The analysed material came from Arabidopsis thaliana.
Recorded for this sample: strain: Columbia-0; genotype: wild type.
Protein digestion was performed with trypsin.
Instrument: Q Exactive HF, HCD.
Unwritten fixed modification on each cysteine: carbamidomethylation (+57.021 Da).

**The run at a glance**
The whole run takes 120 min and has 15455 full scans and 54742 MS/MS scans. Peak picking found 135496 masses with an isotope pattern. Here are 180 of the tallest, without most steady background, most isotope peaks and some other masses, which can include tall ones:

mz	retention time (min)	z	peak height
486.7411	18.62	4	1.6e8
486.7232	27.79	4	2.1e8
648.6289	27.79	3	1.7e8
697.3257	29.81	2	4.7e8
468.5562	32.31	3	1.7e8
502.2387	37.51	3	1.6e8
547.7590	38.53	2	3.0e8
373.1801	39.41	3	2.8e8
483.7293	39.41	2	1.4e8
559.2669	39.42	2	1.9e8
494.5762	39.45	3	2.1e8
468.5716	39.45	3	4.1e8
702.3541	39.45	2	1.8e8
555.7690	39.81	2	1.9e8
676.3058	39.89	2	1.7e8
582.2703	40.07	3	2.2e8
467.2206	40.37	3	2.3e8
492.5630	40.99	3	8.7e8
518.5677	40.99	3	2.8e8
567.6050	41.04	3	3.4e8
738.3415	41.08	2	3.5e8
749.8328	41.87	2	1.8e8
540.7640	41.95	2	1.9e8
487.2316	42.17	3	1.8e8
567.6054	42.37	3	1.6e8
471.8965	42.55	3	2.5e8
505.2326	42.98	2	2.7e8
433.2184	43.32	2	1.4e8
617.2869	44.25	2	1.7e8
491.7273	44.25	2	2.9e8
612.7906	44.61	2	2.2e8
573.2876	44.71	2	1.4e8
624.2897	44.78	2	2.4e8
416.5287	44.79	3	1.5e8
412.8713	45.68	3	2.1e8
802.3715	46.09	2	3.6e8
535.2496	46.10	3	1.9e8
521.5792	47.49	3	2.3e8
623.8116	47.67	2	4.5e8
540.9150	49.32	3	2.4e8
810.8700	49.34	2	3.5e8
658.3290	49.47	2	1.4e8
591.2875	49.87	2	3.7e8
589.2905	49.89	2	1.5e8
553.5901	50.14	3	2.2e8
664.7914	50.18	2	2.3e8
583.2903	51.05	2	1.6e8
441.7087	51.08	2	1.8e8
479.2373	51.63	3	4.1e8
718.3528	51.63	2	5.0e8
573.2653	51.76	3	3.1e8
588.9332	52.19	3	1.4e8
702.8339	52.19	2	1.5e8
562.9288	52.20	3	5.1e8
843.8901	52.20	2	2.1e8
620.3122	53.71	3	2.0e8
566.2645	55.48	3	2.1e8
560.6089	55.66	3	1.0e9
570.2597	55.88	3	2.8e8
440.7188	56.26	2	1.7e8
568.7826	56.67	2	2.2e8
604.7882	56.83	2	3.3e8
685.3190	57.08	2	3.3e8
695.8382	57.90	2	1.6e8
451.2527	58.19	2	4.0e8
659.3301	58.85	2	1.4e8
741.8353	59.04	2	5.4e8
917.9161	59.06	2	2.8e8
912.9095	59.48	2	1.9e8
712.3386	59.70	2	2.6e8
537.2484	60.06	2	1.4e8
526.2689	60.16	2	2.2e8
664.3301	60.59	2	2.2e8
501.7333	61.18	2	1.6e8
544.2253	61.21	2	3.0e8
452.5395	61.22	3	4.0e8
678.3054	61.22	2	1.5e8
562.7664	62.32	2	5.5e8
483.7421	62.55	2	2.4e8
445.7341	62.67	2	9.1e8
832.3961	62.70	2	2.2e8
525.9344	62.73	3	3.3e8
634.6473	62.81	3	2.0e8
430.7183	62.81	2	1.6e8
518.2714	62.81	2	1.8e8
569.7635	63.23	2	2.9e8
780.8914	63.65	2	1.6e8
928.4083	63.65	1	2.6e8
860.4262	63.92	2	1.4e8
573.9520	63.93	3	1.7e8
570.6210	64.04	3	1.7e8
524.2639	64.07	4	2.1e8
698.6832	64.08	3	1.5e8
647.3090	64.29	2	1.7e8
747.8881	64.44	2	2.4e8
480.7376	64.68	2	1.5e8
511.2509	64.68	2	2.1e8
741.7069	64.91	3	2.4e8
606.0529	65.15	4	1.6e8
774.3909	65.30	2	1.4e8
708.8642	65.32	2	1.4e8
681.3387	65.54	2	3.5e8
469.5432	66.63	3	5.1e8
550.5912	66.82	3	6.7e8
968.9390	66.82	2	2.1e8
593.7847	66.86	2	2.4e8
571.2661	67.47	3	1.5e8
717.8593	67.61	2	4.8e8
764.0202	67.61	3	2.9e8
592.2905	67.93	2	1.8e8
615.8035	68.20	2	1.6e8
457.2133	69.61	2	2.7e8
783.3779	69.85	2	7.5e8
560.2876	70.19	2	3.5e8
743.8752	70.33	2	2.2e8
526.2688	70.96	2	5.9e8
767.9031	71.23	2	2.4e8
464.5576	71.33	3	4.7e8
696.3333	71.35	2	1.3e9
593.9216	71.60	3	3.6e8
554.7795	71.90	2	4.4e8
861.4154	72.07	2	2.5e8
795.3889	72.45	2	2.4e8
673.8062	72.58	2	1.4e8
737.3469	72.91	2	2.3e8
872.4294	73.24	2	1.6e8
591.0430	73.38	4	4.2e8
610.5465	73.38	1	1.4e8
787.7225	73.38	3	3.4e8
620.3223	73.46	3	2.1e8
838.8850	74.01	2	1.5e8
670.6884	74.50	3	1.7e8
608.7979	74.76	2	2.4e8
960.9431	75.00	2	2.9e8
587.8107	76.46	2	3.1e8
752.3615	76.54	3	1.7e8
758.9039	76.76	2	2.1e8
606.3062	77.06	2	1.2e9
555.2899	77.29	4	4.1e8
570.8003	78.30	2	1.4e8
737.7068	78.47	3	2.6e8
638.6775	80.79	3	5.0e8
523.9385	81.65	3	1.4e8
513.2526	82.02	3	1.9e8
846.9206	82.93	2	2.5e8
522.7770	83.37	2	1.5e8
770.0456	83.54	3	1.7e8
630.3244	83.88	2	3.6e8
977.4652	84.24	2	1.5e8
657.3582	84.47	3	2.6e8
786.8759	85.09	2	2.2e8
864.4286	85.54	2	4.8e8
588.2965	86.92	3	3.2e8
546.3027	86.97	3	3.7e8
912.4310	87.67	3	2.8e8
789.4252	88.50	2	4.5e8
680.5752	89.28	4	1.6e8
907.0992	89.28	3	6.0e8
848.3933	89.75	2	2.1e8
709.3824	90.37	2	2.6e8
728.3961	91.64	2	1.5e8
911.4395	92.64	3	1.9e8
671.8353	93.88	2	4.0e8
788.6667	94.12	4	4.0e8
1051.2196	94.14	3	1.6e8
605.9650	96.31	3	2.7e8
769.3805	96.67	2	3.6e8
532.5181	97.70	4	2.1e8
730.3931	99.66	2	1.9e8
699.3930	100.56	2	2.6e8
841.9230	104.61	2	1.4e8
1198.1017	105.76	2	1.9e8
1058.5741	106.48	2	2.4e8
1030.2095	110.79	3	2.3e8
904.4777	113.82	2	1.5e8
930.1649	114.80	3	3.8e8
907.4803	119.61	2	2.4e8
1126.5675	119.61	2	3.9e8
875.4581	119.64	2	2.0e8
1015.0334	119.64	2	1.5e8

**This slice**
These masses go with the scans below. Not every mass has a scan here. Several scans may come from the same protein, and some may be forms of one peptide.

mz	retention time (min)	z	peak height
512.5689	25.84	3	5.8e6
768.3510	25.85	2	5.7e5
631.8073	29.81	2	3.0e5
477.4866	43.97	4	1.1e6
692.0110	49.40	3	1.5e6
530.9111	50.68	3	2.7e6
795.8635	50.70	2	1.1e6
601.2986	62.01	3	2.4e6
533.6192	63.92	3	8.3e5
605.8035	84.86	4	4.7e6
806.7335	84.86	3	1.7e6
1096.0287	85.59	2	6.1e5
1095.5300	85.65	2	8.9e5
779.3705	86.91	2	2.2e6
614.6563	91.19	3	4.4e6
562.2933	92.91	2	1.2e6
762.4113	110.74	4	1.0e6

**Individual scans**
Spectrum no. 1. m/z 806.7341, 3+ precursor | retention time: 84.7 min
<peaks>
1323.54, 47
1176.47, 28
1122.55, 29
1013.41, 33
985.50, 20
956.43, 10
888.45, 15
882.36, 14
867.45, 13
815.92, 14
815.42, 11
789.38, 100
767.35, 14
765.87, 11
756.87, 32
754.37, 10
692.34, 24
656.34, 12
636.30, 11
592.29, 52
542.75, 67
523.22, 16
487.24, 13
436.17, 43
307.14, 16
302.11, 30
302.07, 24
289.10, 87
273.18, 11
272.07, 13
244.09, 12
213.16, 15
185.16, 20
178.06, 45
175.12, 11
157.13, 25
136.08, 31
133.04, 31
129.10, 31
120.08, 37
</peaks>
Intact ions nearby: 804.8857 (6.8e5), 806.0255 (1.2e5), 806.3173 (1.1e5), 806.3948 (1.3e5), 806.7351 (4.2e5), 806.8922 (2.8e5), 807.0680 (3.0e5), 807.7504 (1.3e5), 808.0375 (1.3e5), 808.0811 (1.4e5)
Peptide matches:
#1 YRPWESHQVLSFVPPDGEFK (90%)
Protein: AP-3 complex subunit mu (AP3M, F4I562)
Annotation: 692.34 y6 | 789.38 y7 | 888.45 y8 | 1122.55 y10 | 956.43 b7 | 542.75 b8^2+ | 592.29 b9^2+ | 765.87 b12^2+ | 815.42 b13^2+ | 129.10 y1-H2O | 756.87 b12-H2O^2+ | 120.08 Imm-F | 136.08 Imm-Y | 815.92 b13^2+ M+1

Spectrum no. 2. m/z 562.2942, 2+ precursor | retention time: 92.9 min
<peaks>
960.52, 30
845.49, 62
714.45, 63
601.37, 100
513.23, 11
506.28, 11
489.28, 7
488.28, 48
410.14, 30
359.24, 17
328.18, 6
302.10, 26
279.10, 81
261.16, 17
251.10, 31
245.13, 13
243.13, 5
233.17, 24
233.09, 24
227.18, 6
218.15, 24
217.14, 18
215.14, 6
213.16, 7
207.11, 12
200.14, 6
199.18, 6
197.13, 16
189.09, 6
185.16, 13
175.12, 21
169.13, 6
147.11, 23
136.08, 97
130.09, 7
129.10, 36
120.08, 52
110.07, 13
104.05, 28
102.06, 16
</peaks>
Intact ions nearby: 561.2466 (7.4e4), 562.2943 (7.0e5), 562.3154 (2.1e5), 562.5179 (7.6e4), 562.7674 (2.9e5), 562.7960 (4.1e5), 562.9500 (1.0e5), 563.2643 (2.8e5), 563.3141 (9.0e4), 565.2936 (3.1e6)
Peptide matches:
#1 YDMLLELAR (99%)
Protein: ABC transporter G family member 32 (ABCG32, O81016)
Annotation: 175.12 y1 | 359.24 y3 | 488.28 y4 | 601.37 y5 | 714.45 y6 | 845.49 y7 | 960.52 y8 | 279.10 b2 | 410.14 b3 | 251.10 a2 | 199.18 int(LL-CO) | 215.14 int(LE-CO) | 217.14 int(ML-CO) | 227.18 int(LL) | 243.13 int(LE) | 245.13 int(ML) | 102.06 Imm-E | 104.05 Imm-M | 136.08 Imm-Y

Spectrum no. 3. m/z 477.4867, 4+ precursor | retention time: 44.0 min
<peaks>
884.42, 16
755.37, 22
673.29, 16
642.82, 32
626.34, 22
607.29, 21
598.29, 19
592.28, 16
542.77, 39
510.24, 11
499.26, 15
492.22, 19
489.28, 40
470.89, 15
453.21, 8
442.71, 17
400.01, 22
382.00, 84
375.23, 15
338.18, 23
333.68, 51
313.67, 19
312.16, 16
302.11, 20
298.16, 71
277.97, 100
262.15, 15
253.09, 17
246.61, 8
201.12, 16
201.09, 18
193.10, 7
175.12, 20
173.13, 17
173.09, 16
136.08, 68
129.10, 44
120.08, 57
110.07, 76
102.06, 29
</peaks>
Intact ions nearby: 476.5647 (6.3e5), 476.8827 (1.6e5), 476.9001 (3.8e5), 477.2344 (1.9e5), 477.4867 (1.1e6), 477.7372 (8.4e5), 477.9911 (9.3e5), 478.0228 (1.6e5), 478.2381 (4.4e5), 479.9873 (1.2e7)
Peptide matches:
#1 HDKEIAESLEEHNISR (99%)
Protein: ABC transporter C family member 2 (ABCC2, Q42093)
Annotation: 175.12 y1 | 262.15 y2 | 375.23 y3 | 489.28 y4 | 626.34 y5 | 313.67 y5^2+ | 755.37 y6 | 884.42 y7 | 442.71 y7^2+ | 499.26 y8^2+ | 542.77 y9^2+ | 607.29 y10^2+ | 642.82 y11^2+ | 253.09 b2 | 510.24 b4 | 312.16 b5^2+ | 598.29 y10-H2O^2+ | 492.22 b4-H2O | 246.61 b4-H2O^2+ | 102.06 Imm-E | 110.07 Imm-H

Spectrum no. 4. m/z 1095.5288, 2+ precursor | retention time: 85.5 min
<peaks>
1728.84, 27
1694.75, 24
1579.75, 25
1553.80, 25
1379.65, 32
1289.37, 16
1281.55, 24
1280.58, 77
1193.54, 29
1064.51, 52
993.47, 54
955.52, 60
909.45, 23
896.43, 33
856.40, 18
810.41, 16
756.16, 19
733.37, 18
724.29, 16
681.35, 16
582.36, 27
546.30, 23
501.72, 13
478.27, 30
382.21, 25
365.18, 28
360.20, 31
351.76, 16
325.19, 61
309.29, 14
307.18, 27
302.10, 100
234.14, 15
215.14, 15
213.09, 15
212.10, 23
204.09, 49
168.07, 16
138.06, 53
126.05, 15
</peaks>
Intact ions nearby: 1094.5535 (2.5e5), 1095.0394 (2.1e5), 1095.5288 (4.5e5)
Peptide matches:
#1 NPLGLDAEVSEAGENFSVGQR selected as M+1 (99%)
Protein: ABC transporter C family member 2 (ABCC2, Q42093)
Annotation: 360.20 y3 | 546.30 y5 | 993.47 y9 | 1064.51 y10 | 1193.54 y11 | 1280.58 y12 | 1379.65 y13 | 1579.75 y15 | 1694.75 y16 | 212.10 b2 | 325.19 b3 | 382.21 b4 | 681.35 b7 | 810.41 b8 | 909.45 b9 | 307.18 b3-H2O | 365.18 b4-NH3 | 478.27 b5-NH3

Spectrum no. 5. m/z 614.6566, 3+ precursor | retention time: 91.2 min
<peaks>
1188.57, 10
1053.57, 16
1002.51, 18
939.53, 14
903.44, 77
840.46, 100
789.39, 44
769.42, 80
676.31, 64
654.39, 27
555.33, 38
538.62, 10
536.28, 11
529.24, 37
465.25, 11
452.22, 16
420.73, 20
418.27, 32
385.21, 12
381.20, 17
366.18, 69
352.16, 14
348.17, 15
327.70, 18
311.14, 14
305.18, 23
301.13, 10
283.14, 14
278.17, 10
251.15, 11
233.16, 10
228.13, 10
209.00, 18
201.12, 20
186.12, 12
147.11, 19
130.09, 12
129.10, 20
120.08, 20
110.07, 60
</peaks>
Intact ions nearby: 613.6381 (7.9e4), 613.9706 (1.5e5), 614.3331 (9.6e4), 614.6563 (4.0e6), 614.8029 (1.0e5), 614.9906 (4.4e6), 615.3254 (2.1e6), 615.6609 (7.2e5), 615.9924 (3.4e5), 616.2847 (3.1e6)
Peptide matches:
#1 DLHYFINVADVHLSAK (99%)
Protein: Sphingoid long-chain bases kinase 2, mitochondrial (LCKB2, O82359)
Annotation: 147.11 y1 | 305.18 y3 | 418.27 y4 | 555.33 y5 | 278.17 y5^2+ | 654.39 y6 | 327.70 y6^2+ | 769.42 y7 | 385.21 y7^2+ | 840.46 y8 | 420.73 y8^2+ | 939.53 y9 | 1053.57 y10 | 538.62 y14^3+ | 366.18 b3 | 529.24 b4 | 676.31 b5 | 789.39 b6 | 903.44 b7 | 452.22 b7^2+ | 1002.51 b8 | 1188.57 b10 | 129.10 y1-H2O | 130.09 y1-NH3 | 348.17 b3-H2O | 201.12 a2 | 228.13 int(IN) | 251.15 int(LH) | 283.14 int(YF-CO) | 301.13 int(HY) | 311.14 int(YF) | 352.16 int(DVH) | 465.25 int(DVHL) | 110.07 Imm-H | 120.08 Imm-F

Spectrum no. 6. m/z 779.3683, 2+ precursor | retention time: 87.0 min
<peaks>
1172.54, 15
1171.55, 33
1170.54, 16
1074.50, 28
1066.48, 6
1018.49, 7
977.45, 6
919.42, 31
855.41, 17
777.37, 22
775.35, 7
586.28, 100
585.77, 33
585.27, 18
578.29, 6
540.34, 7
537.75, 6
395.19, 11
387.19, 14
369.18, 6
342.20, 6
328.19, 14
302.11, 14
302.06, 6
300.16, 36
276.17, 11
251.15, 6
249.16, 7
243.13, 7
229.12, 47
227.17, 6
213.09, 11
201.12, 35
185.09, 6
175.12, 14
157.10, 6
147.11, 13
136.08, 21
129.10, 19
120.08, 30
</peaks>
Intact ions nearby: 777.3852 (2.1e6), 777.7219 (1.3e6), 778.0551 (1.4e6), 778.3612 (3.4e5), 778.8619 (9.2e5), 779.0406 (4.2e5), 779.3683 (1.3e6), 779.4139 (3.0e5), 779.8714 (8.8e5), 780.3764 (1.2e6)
Peptide matches:
#1 DLASPPAEPW(+31.99)WTR (45%)
#2 DLASPPAEPWW(+31.99)TR (45%)
Protein: 24-methylenesterol C-methyltransferase 2 (SMT2, Q39227)
Annotation for the leading candidate: 175.12 y1 | 276.17 y2 | 777.37 y5 | 977.45 y7 | 1074.50 y8 | 537.75 y8^2+ | 1171.55 y9 | 586.28 y9^2+ | 229.12 b2 | 300.16 b3 | 387.19 b4 | 369.18 b4-H2O | 201.12 a2 | 157.10 int(SP-CO) | 185.09 int(SP) | 395.19 int(PPAE)

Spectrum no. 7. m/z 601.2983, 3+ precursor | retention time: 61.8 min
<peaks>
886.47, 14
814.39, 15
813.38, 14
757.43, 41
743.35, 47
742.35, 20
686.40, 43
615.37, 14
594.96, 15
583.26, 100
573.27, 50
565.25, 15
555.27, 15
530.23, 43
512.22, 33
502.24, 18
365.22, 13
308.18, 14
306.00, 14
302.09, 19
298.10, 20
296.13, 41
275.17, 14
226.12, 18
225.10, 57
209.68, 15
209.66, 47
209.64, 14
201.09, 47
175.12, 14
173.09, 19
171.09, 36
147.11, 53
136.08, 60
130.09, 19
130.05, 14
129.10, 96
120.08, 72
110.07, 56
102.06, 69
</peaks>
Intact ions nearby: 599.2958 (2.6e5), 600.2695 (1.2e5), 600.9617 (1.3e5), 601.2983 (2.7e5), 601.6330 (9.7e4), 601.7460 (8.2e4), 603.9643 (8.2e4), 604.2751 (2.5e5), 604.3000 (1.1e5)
Peptide matches:
#1 EADKAEAEAEAAHIFAK selected as M+1 (90%)
Protein: Telomere repeat-binding factor 3 (TRB3, Q9M2X3)
Annotation: 147.11 y1 | 365.22 y3 | 615.37 y5 | 308.18 y5^2+ | 686.40 y6 | 757.43 y7 | 886.47 y8 | 201.09 b2 | 129.10 y1-H2O | 130.09 y1-NH3 | 298.10 b3-H2O | 102.06 a1 | 173.09 a2 | 594.96 precursor-H2O^3+ | 110.07 Imm-H | 120.08 Imm-F

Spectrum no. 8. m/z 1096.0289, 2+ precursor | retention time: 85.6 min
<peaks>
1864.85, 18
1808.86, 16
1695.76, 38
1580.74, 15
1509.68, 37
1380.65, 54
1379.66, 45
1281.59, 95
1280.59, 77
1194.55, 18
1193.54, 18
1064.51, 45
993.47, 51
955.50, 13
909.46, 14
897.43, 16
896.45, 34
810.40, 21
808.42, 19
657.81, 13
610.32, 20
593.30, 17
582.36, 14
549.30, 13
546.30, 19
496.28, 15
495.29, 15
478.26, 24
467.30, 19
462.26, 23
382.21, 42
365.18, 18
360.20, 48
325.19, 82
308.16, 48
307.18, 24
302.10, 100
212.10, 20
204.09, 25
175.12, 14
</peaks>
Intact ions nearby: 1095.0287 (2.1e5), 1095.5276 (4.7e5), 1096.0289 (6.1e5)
Peptide matches:
#1 NPLGLDAEVSEAGENFSVGQR selected as M+2 (99%)
Protein: ABC transporter C family member 2 (ABCC2, Q42093)
Annotation: 175.12 y1 | 360.20 y3 | 546.30 y5 | 993.47 y9 | 1064.51 y10 | 1193.54 y11 | 1280.59 y12 | 1379.66 y13 | 1864.85 y18 | 212.10 b2 | 325.19 b3 | 382.21 b4 | 495.29 b5 | 610.32 b6 | 810.40 b8 | 909.46 b9 | 307.18 b3-H2O | 308.16 b3-NH3 | 365.18 b4-NH3 | 478.26 b5-NH3 | 593.30 b6-NH3 | 467.30 a5 | 1194.55 y11 M+1 | 1281.59 y12 M+1

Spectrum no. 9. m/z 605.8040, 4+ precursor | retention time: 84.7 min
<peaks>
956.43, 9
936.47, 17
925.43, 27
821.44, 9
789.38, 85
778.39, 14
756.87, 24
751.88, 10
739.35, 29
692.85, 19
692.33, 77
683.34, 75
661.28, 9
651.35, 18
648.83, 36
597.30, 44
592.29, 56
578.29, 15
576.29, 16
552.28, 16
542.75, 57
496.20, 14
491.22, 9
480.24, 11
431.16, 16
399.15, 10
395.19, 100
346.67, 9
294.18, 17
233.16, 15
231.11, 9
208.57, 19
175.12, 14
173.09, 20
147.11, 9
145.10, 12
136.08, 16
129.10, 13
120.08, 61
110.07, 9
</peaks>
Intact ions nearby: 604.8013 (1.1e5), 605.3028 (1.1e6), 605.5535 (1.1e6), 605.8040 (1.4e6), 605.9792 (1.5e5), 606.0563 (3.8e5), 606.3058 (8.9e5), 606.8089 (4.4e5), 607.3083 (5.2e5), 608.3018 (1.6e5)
Peptide matches:
#1 YRPWESHQVLSFVPPDGEFK selected as M+2 (90%)
Protein: AP-3 complex subunit mu (AP3M, F4I562)
Annotation: 147.11 y1 | 294.18 y2 | 480.24 y4 | 692.33 y6 | 346.67 y6^2+ | 789.38 y7 | 395.19 y7^2+ | 956.43 b7 | 542.75 b8^2+ | 592.29 b9^2+ | 648.83 b10^2+ | 576.29 b14^3+ | 129.10 y1-H2O | 683.34 b11-H2O^2+ | 756.87 b12-H2O^2+ | 399.15 int(PDGE) | 496.20 int(PPDGE) | 110.07 Imm-H | 120.08 Imm-F | 136.08 Imm-Y

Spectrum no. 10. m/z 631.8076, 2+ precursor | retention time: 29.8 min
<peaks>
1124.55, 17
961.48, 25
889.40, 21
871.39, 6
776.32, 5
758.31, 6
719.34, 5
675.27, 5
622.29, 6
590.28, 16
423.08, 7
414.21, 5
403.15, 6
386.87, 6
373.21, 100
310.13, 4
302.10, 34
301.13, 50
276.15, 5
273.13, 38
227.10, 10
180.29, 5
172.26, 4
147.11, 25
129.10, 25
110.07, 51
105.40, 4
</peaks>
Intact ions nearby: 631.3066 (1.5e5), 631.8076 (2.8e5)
Peptide matches:
#1 HYSTGETIPEK selected as M+1 (99%)
Protein: Mitochondrial intermediate peptidase, mitochondrial (OCT1, F4KDA5)
Annotation: 147.11 y1 | 276.15 y2 | 373.21 y3 | 961.48 y9 | 1124.55 y10 | 301.13 b2 | 675.27 b6 | 776.32 b7 | 889.40 b8 | 129.10 y1-H2O | 758.31 b7-H2O | 871.39 b8-H2O | 273.13 a2 | 622.29 precursor-H2O^2+ | 227.10 int(PE) | 110.07 Imm-H

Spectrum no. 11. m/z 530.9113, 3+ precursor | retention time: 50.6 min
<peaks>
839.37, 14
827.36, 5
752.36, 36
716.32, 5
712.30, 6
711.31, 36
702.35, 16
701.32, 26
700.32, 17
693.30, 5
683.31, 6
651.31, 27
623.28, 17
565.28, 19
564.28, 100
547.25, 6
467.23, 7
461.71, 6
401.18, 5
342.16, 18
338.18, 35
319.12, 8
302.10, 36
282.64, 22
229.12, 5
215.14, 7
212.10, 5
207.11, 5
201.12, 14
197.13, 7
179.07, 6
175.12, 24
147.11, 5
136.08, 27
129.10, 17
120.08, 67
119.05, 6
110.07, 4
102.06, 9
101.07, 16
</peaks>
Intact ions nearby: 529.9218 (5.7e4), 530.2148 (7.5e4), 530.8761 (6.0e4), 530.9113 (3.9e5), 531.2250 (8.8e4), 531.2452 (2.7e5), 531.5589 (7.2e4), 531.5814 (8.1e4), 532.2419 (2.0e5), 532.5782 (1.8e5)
Peptide matches:
#1 ERDYFQTSPEYR (99%)
Protein: Phragmoplastin DRP1B (DRP1B, Q84XF3)
Annotation: 175.12 y1 | 338.18 y2 | 467.23 y3 | 564.28 y4 | 282.64 y4^2+ | 651.31 y5 | 752.36 y6 | 401.18 b3 | 711.31 b5 | 839.37 b6 | 547.25 y4-NH3 | 693.30 b5-H2O | 461.71 b7-H2O^2+ | 102.06 a1 | 683.31 a5 | 101.07 Imm-Q | 120.08 Imm-F | 136.08 Imm-Y

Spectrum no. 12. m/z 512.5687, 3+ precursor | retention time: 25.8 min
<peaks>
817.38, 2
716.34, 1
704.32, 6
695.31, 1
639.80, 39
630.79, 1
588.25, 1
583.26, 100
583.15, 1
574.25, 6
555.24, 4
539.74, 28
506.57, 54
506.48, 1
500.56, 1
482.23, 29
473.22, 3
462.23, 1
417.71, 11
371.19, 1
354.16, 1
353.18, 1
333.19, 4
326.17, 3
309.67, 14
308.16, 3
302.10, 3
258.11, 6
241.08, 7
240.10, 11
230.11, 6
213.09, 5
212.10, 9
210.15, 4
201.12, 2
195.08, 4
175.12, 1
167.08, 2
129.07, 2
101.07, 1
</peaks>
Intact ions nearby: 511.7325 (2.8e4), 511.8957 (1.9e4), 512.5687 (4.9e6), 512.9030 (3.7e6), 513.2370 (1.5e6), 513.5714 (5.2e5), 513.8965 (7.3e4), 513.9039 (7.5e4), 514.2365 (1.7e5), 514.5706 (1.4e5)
Peptide matches:
#1 QEISDETDRETGR (99%)
Protein: Phragmoplastin DRP1B (DRP1B, Q84XF3)
Annotation: 175.12 y1 | 333.19 y3 | 462.23 y4 | 309.67 y5^2+ | 417.71 y7^2+ | 482.23 y8^2+ | 539.74 y9^2+ | 583.26 y10^2+ | 639.80 y11^2+ | 704.32 y12^2+ | 258.11 b2 | 371.19 b3 | 716.34 y6-NH3 | 817.38 y7-NH3 | 473.22 y8-H2O^2+ | 574.25 y10-H2O^2+ | 630.79 y11-H2O^2+ | 695.31 y12-H2O^2+ | 240.10 b2-H2O | 241.08 b2-NH3 | 353.18 b3-H2O | 354.16 b3-NH3 | 555.24 b5-H2O | 101.07 a1 | 230.11 a2 | 506.57 precursor-H2O^3+ | 201.12 int(IS)

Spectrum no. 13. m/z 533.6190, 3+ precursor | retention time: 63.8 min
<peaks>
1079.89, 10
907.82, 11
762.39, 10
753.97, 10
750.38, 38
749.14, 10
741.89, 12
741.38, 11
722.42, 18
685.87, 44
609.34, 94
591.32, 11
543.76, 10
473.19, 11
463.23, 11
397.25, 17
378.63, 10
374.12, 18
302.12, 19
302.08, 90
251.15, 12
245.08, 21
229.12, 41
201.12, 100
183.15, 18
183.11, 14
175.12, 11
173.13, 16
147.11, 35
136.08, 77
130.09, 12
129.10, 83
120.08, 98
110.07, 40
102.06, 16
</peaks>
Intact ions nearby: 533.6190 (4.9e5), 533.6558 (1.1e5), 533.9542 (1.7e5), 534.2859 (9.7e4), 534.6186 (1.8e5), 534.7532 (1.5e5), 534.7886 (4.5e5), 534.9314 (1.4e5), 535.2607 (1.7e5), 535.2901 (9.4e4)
Peptide matches:
#1 VEDELYKIPDHLK (99%)
Protein: Protein COP1 SUPPRESSOR 2 (CSU2, F4HVZ5)
Annotation: 147.11 y1 | 397.25 y3 | 609.34 y5 | 722.42 y6 | 685.87 y11^2+ | 750.38 y12^2+ | 229.12 b2 | 473.19 b4 | 129.10 y1-H2O | 130.09 y1-NH3 | 591.32 y5-H2O | 741.38 y12-H2O^2+ | 201.12 a2 | 245.08 int(ED) | 251.15 int(HL) | 463.23 int(IPDH) | 102.06 Imm-E | 110.07 Imm-H | 136.08 Imm-Y

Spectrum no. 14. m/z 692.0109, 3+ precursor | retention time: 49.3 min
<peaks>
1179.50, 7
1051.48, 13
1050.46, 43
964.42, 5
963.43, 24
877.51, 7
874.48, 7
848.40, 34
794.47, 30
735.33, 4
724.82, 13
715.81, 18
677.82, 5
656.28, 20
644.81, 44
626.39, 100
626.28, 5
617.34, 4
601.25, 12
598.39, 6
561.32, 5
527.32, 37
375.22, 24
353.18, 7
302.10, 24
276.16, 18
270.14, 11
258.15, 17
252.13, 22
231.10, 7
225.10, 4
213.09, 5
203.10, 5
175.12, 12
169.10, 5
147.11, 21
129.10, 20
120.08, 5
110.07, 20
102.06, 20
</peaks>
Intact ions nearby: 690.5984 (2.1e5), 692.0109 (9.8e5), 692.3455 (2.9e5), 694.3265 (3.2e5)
Peptide matches:
#1 KAEVVVPATESDGDDSVVEK (99%)
Protein: Coiled-coil protein (C24_LOCUS10909, A0A5S9X7I1)
Annotation: 147.11 y1 | 276.16 y2 | 375.22 y3 | 561.32 y5 | 848.40 y8 | 963.43 y9 | 1050.46 y10 | 1179.50 y11 | 724.82 y14^2+ | 527.32 b5 | 626.39 b6 | 794.47 b8 | 129.10 y1-H2O | 258.15 y2-H2O | 715.81 y14-H2O^2+ | 877.51 b9-H2O | 169.10 int(PA) | 203.10 int(TE-CO) | 213.09 int(TE-H2O) | 231.10 int(TE) | 252.13 int(PAT-H2O) | 270.14 int(PAT) | 601.25 int(PATESD) | 102.06 Imm-E

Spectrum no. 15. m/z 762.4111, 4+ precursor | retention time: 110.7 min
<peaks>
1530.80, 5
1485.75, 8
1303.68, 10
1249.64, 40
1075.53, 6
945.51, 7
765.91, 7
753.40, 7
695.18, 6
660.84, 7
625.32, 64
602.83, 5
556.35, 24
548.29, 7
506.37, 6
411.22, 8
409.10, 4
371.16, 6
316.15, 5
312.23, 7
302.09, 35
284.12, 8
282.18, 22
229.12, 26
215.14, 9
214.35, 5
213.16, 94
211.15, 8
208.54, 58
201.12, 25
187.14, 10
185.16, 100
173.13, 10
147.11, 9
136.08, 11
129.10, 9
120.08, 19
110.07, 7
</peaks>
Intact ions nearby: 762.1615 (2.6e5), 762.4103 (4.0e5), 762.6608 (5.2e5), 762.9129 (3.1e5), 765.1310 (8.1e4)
Peptide matches:
#1 VLVESLFGATFHTIPLAPGESWHPNVVK selected as M+1 (90%)
Protein: Mitochondrial intermediate peptidase, mitochondrial (OCT1, F4KDA5)
Annotation: 147.11 y1 | 173.13 y3^2+ | 556.35 y5 | 1249.64 y11 | 625.32 y11^2+ | 660.84 y12^2+ | 1530.80 y14 | 765.91 y14^2+ | 753.40 y21^3+ | 213.16 b2 | 312.23 b3 | 129.10 y1-H2O | 185.16 a2 | 187.14 int(TI-CO) | 201.12 int(SL) | 211.15 int(IP) | 215.14 int(TI) | 229.12 int(VE) | 282.18 int(PLA) | 284.12 int(PGE) | 316.15 int(VES) | 371.16 int(PGES) | 110.07 Imm-H | 120.08 Imm-F

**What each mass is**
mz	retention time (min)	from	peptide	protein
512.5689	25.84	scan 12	QEISDETDRETGR	DRP1B
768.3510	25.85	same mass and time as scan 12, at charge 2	QEISDETDRETGR	DRP1B
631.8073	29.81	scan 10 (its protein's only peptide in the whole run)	HYSTGETIPEK selected as M+1	OCT1 (rests on one peptide)
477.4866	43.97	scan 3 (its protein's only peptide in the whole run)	HDKEIAESLEEHNISR	ABCC2 (rests on one peptide)
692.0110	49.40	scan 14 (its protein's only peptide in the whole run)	KAEVVVPATESDGDDSVVEK	Coiled-coil protein (A0A5S9X7I1) (rests on one peptide)
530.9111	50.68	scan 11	ERDYFQTSPEYR	DRP1B
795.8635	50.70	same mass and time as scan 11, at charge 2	ERDYFQTSPEYR	DRP1B
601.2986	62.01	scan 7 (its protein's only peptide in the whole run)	EADKAEAEAEAAHIFAK selected as M+1	TRB3 (rests on one peptide)
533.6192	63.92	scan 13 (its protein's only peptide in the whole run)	VEDELYKIPDHLK	CSU2 (rests on one peptide)
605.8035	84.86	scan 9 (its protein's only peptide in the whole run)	YRPWESHQVLSFVPPDGEFK selected as M+2	AP3M (rests on one peptide)
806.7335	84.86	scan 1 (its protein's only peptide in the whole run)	YRPWESHQVLSFVPPDGEFK	AP3M (rests on one peptide)
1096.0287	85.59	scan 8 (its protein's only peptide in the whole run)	NPLGLDAEVSEAGENFSVGQR selected as M+2	ABCC2 (rests on one peptide)
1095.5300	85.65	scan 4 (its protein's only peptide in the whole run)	NPLGLDAEVSEAGENFSVGQR selected as M+1	ABCC2 (rests on one peptide)
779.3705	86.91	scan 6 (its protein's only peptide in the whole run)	DLASPPAEPW(+31.99)WTR (site uncertain)	SMT2 (rests on one peptide)
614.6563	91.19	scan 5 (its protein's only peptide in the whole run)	DLHYFINVADVHLSAK	LCKB2 (rests on one peptide)
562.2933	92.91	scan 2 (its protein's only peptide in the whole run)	YDMLLELAR	ABCG32 (rests on one peptide)
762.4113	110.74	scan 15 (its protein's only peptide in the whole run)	VLVESLFGATFHTIPLAPGESWHPNVVK selected as M+1	OCT1 (rests on one peptide)

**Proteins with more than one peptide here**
- Scans 3, 4 and 8: 2 peptides of ABC transporter C family member 2 (ABCC2, Q42093). These scans cover residues 1364-1384 and 1564-1579 of its 1623 residues.
- Scans 10 and 15: 2 peptides of Mitochondrial intermediate peptidase, mitochondrial (OCT1, F4KDA5). These scans cover residues 388-415 and 542-552 of its 706 residues.
- Scans 11 and 12: 2 peptides of Phragmoplastin DRP1B (DRP1B, Q84XF3). These scans cover residues 104-116 and 261-272 of its 610 residues.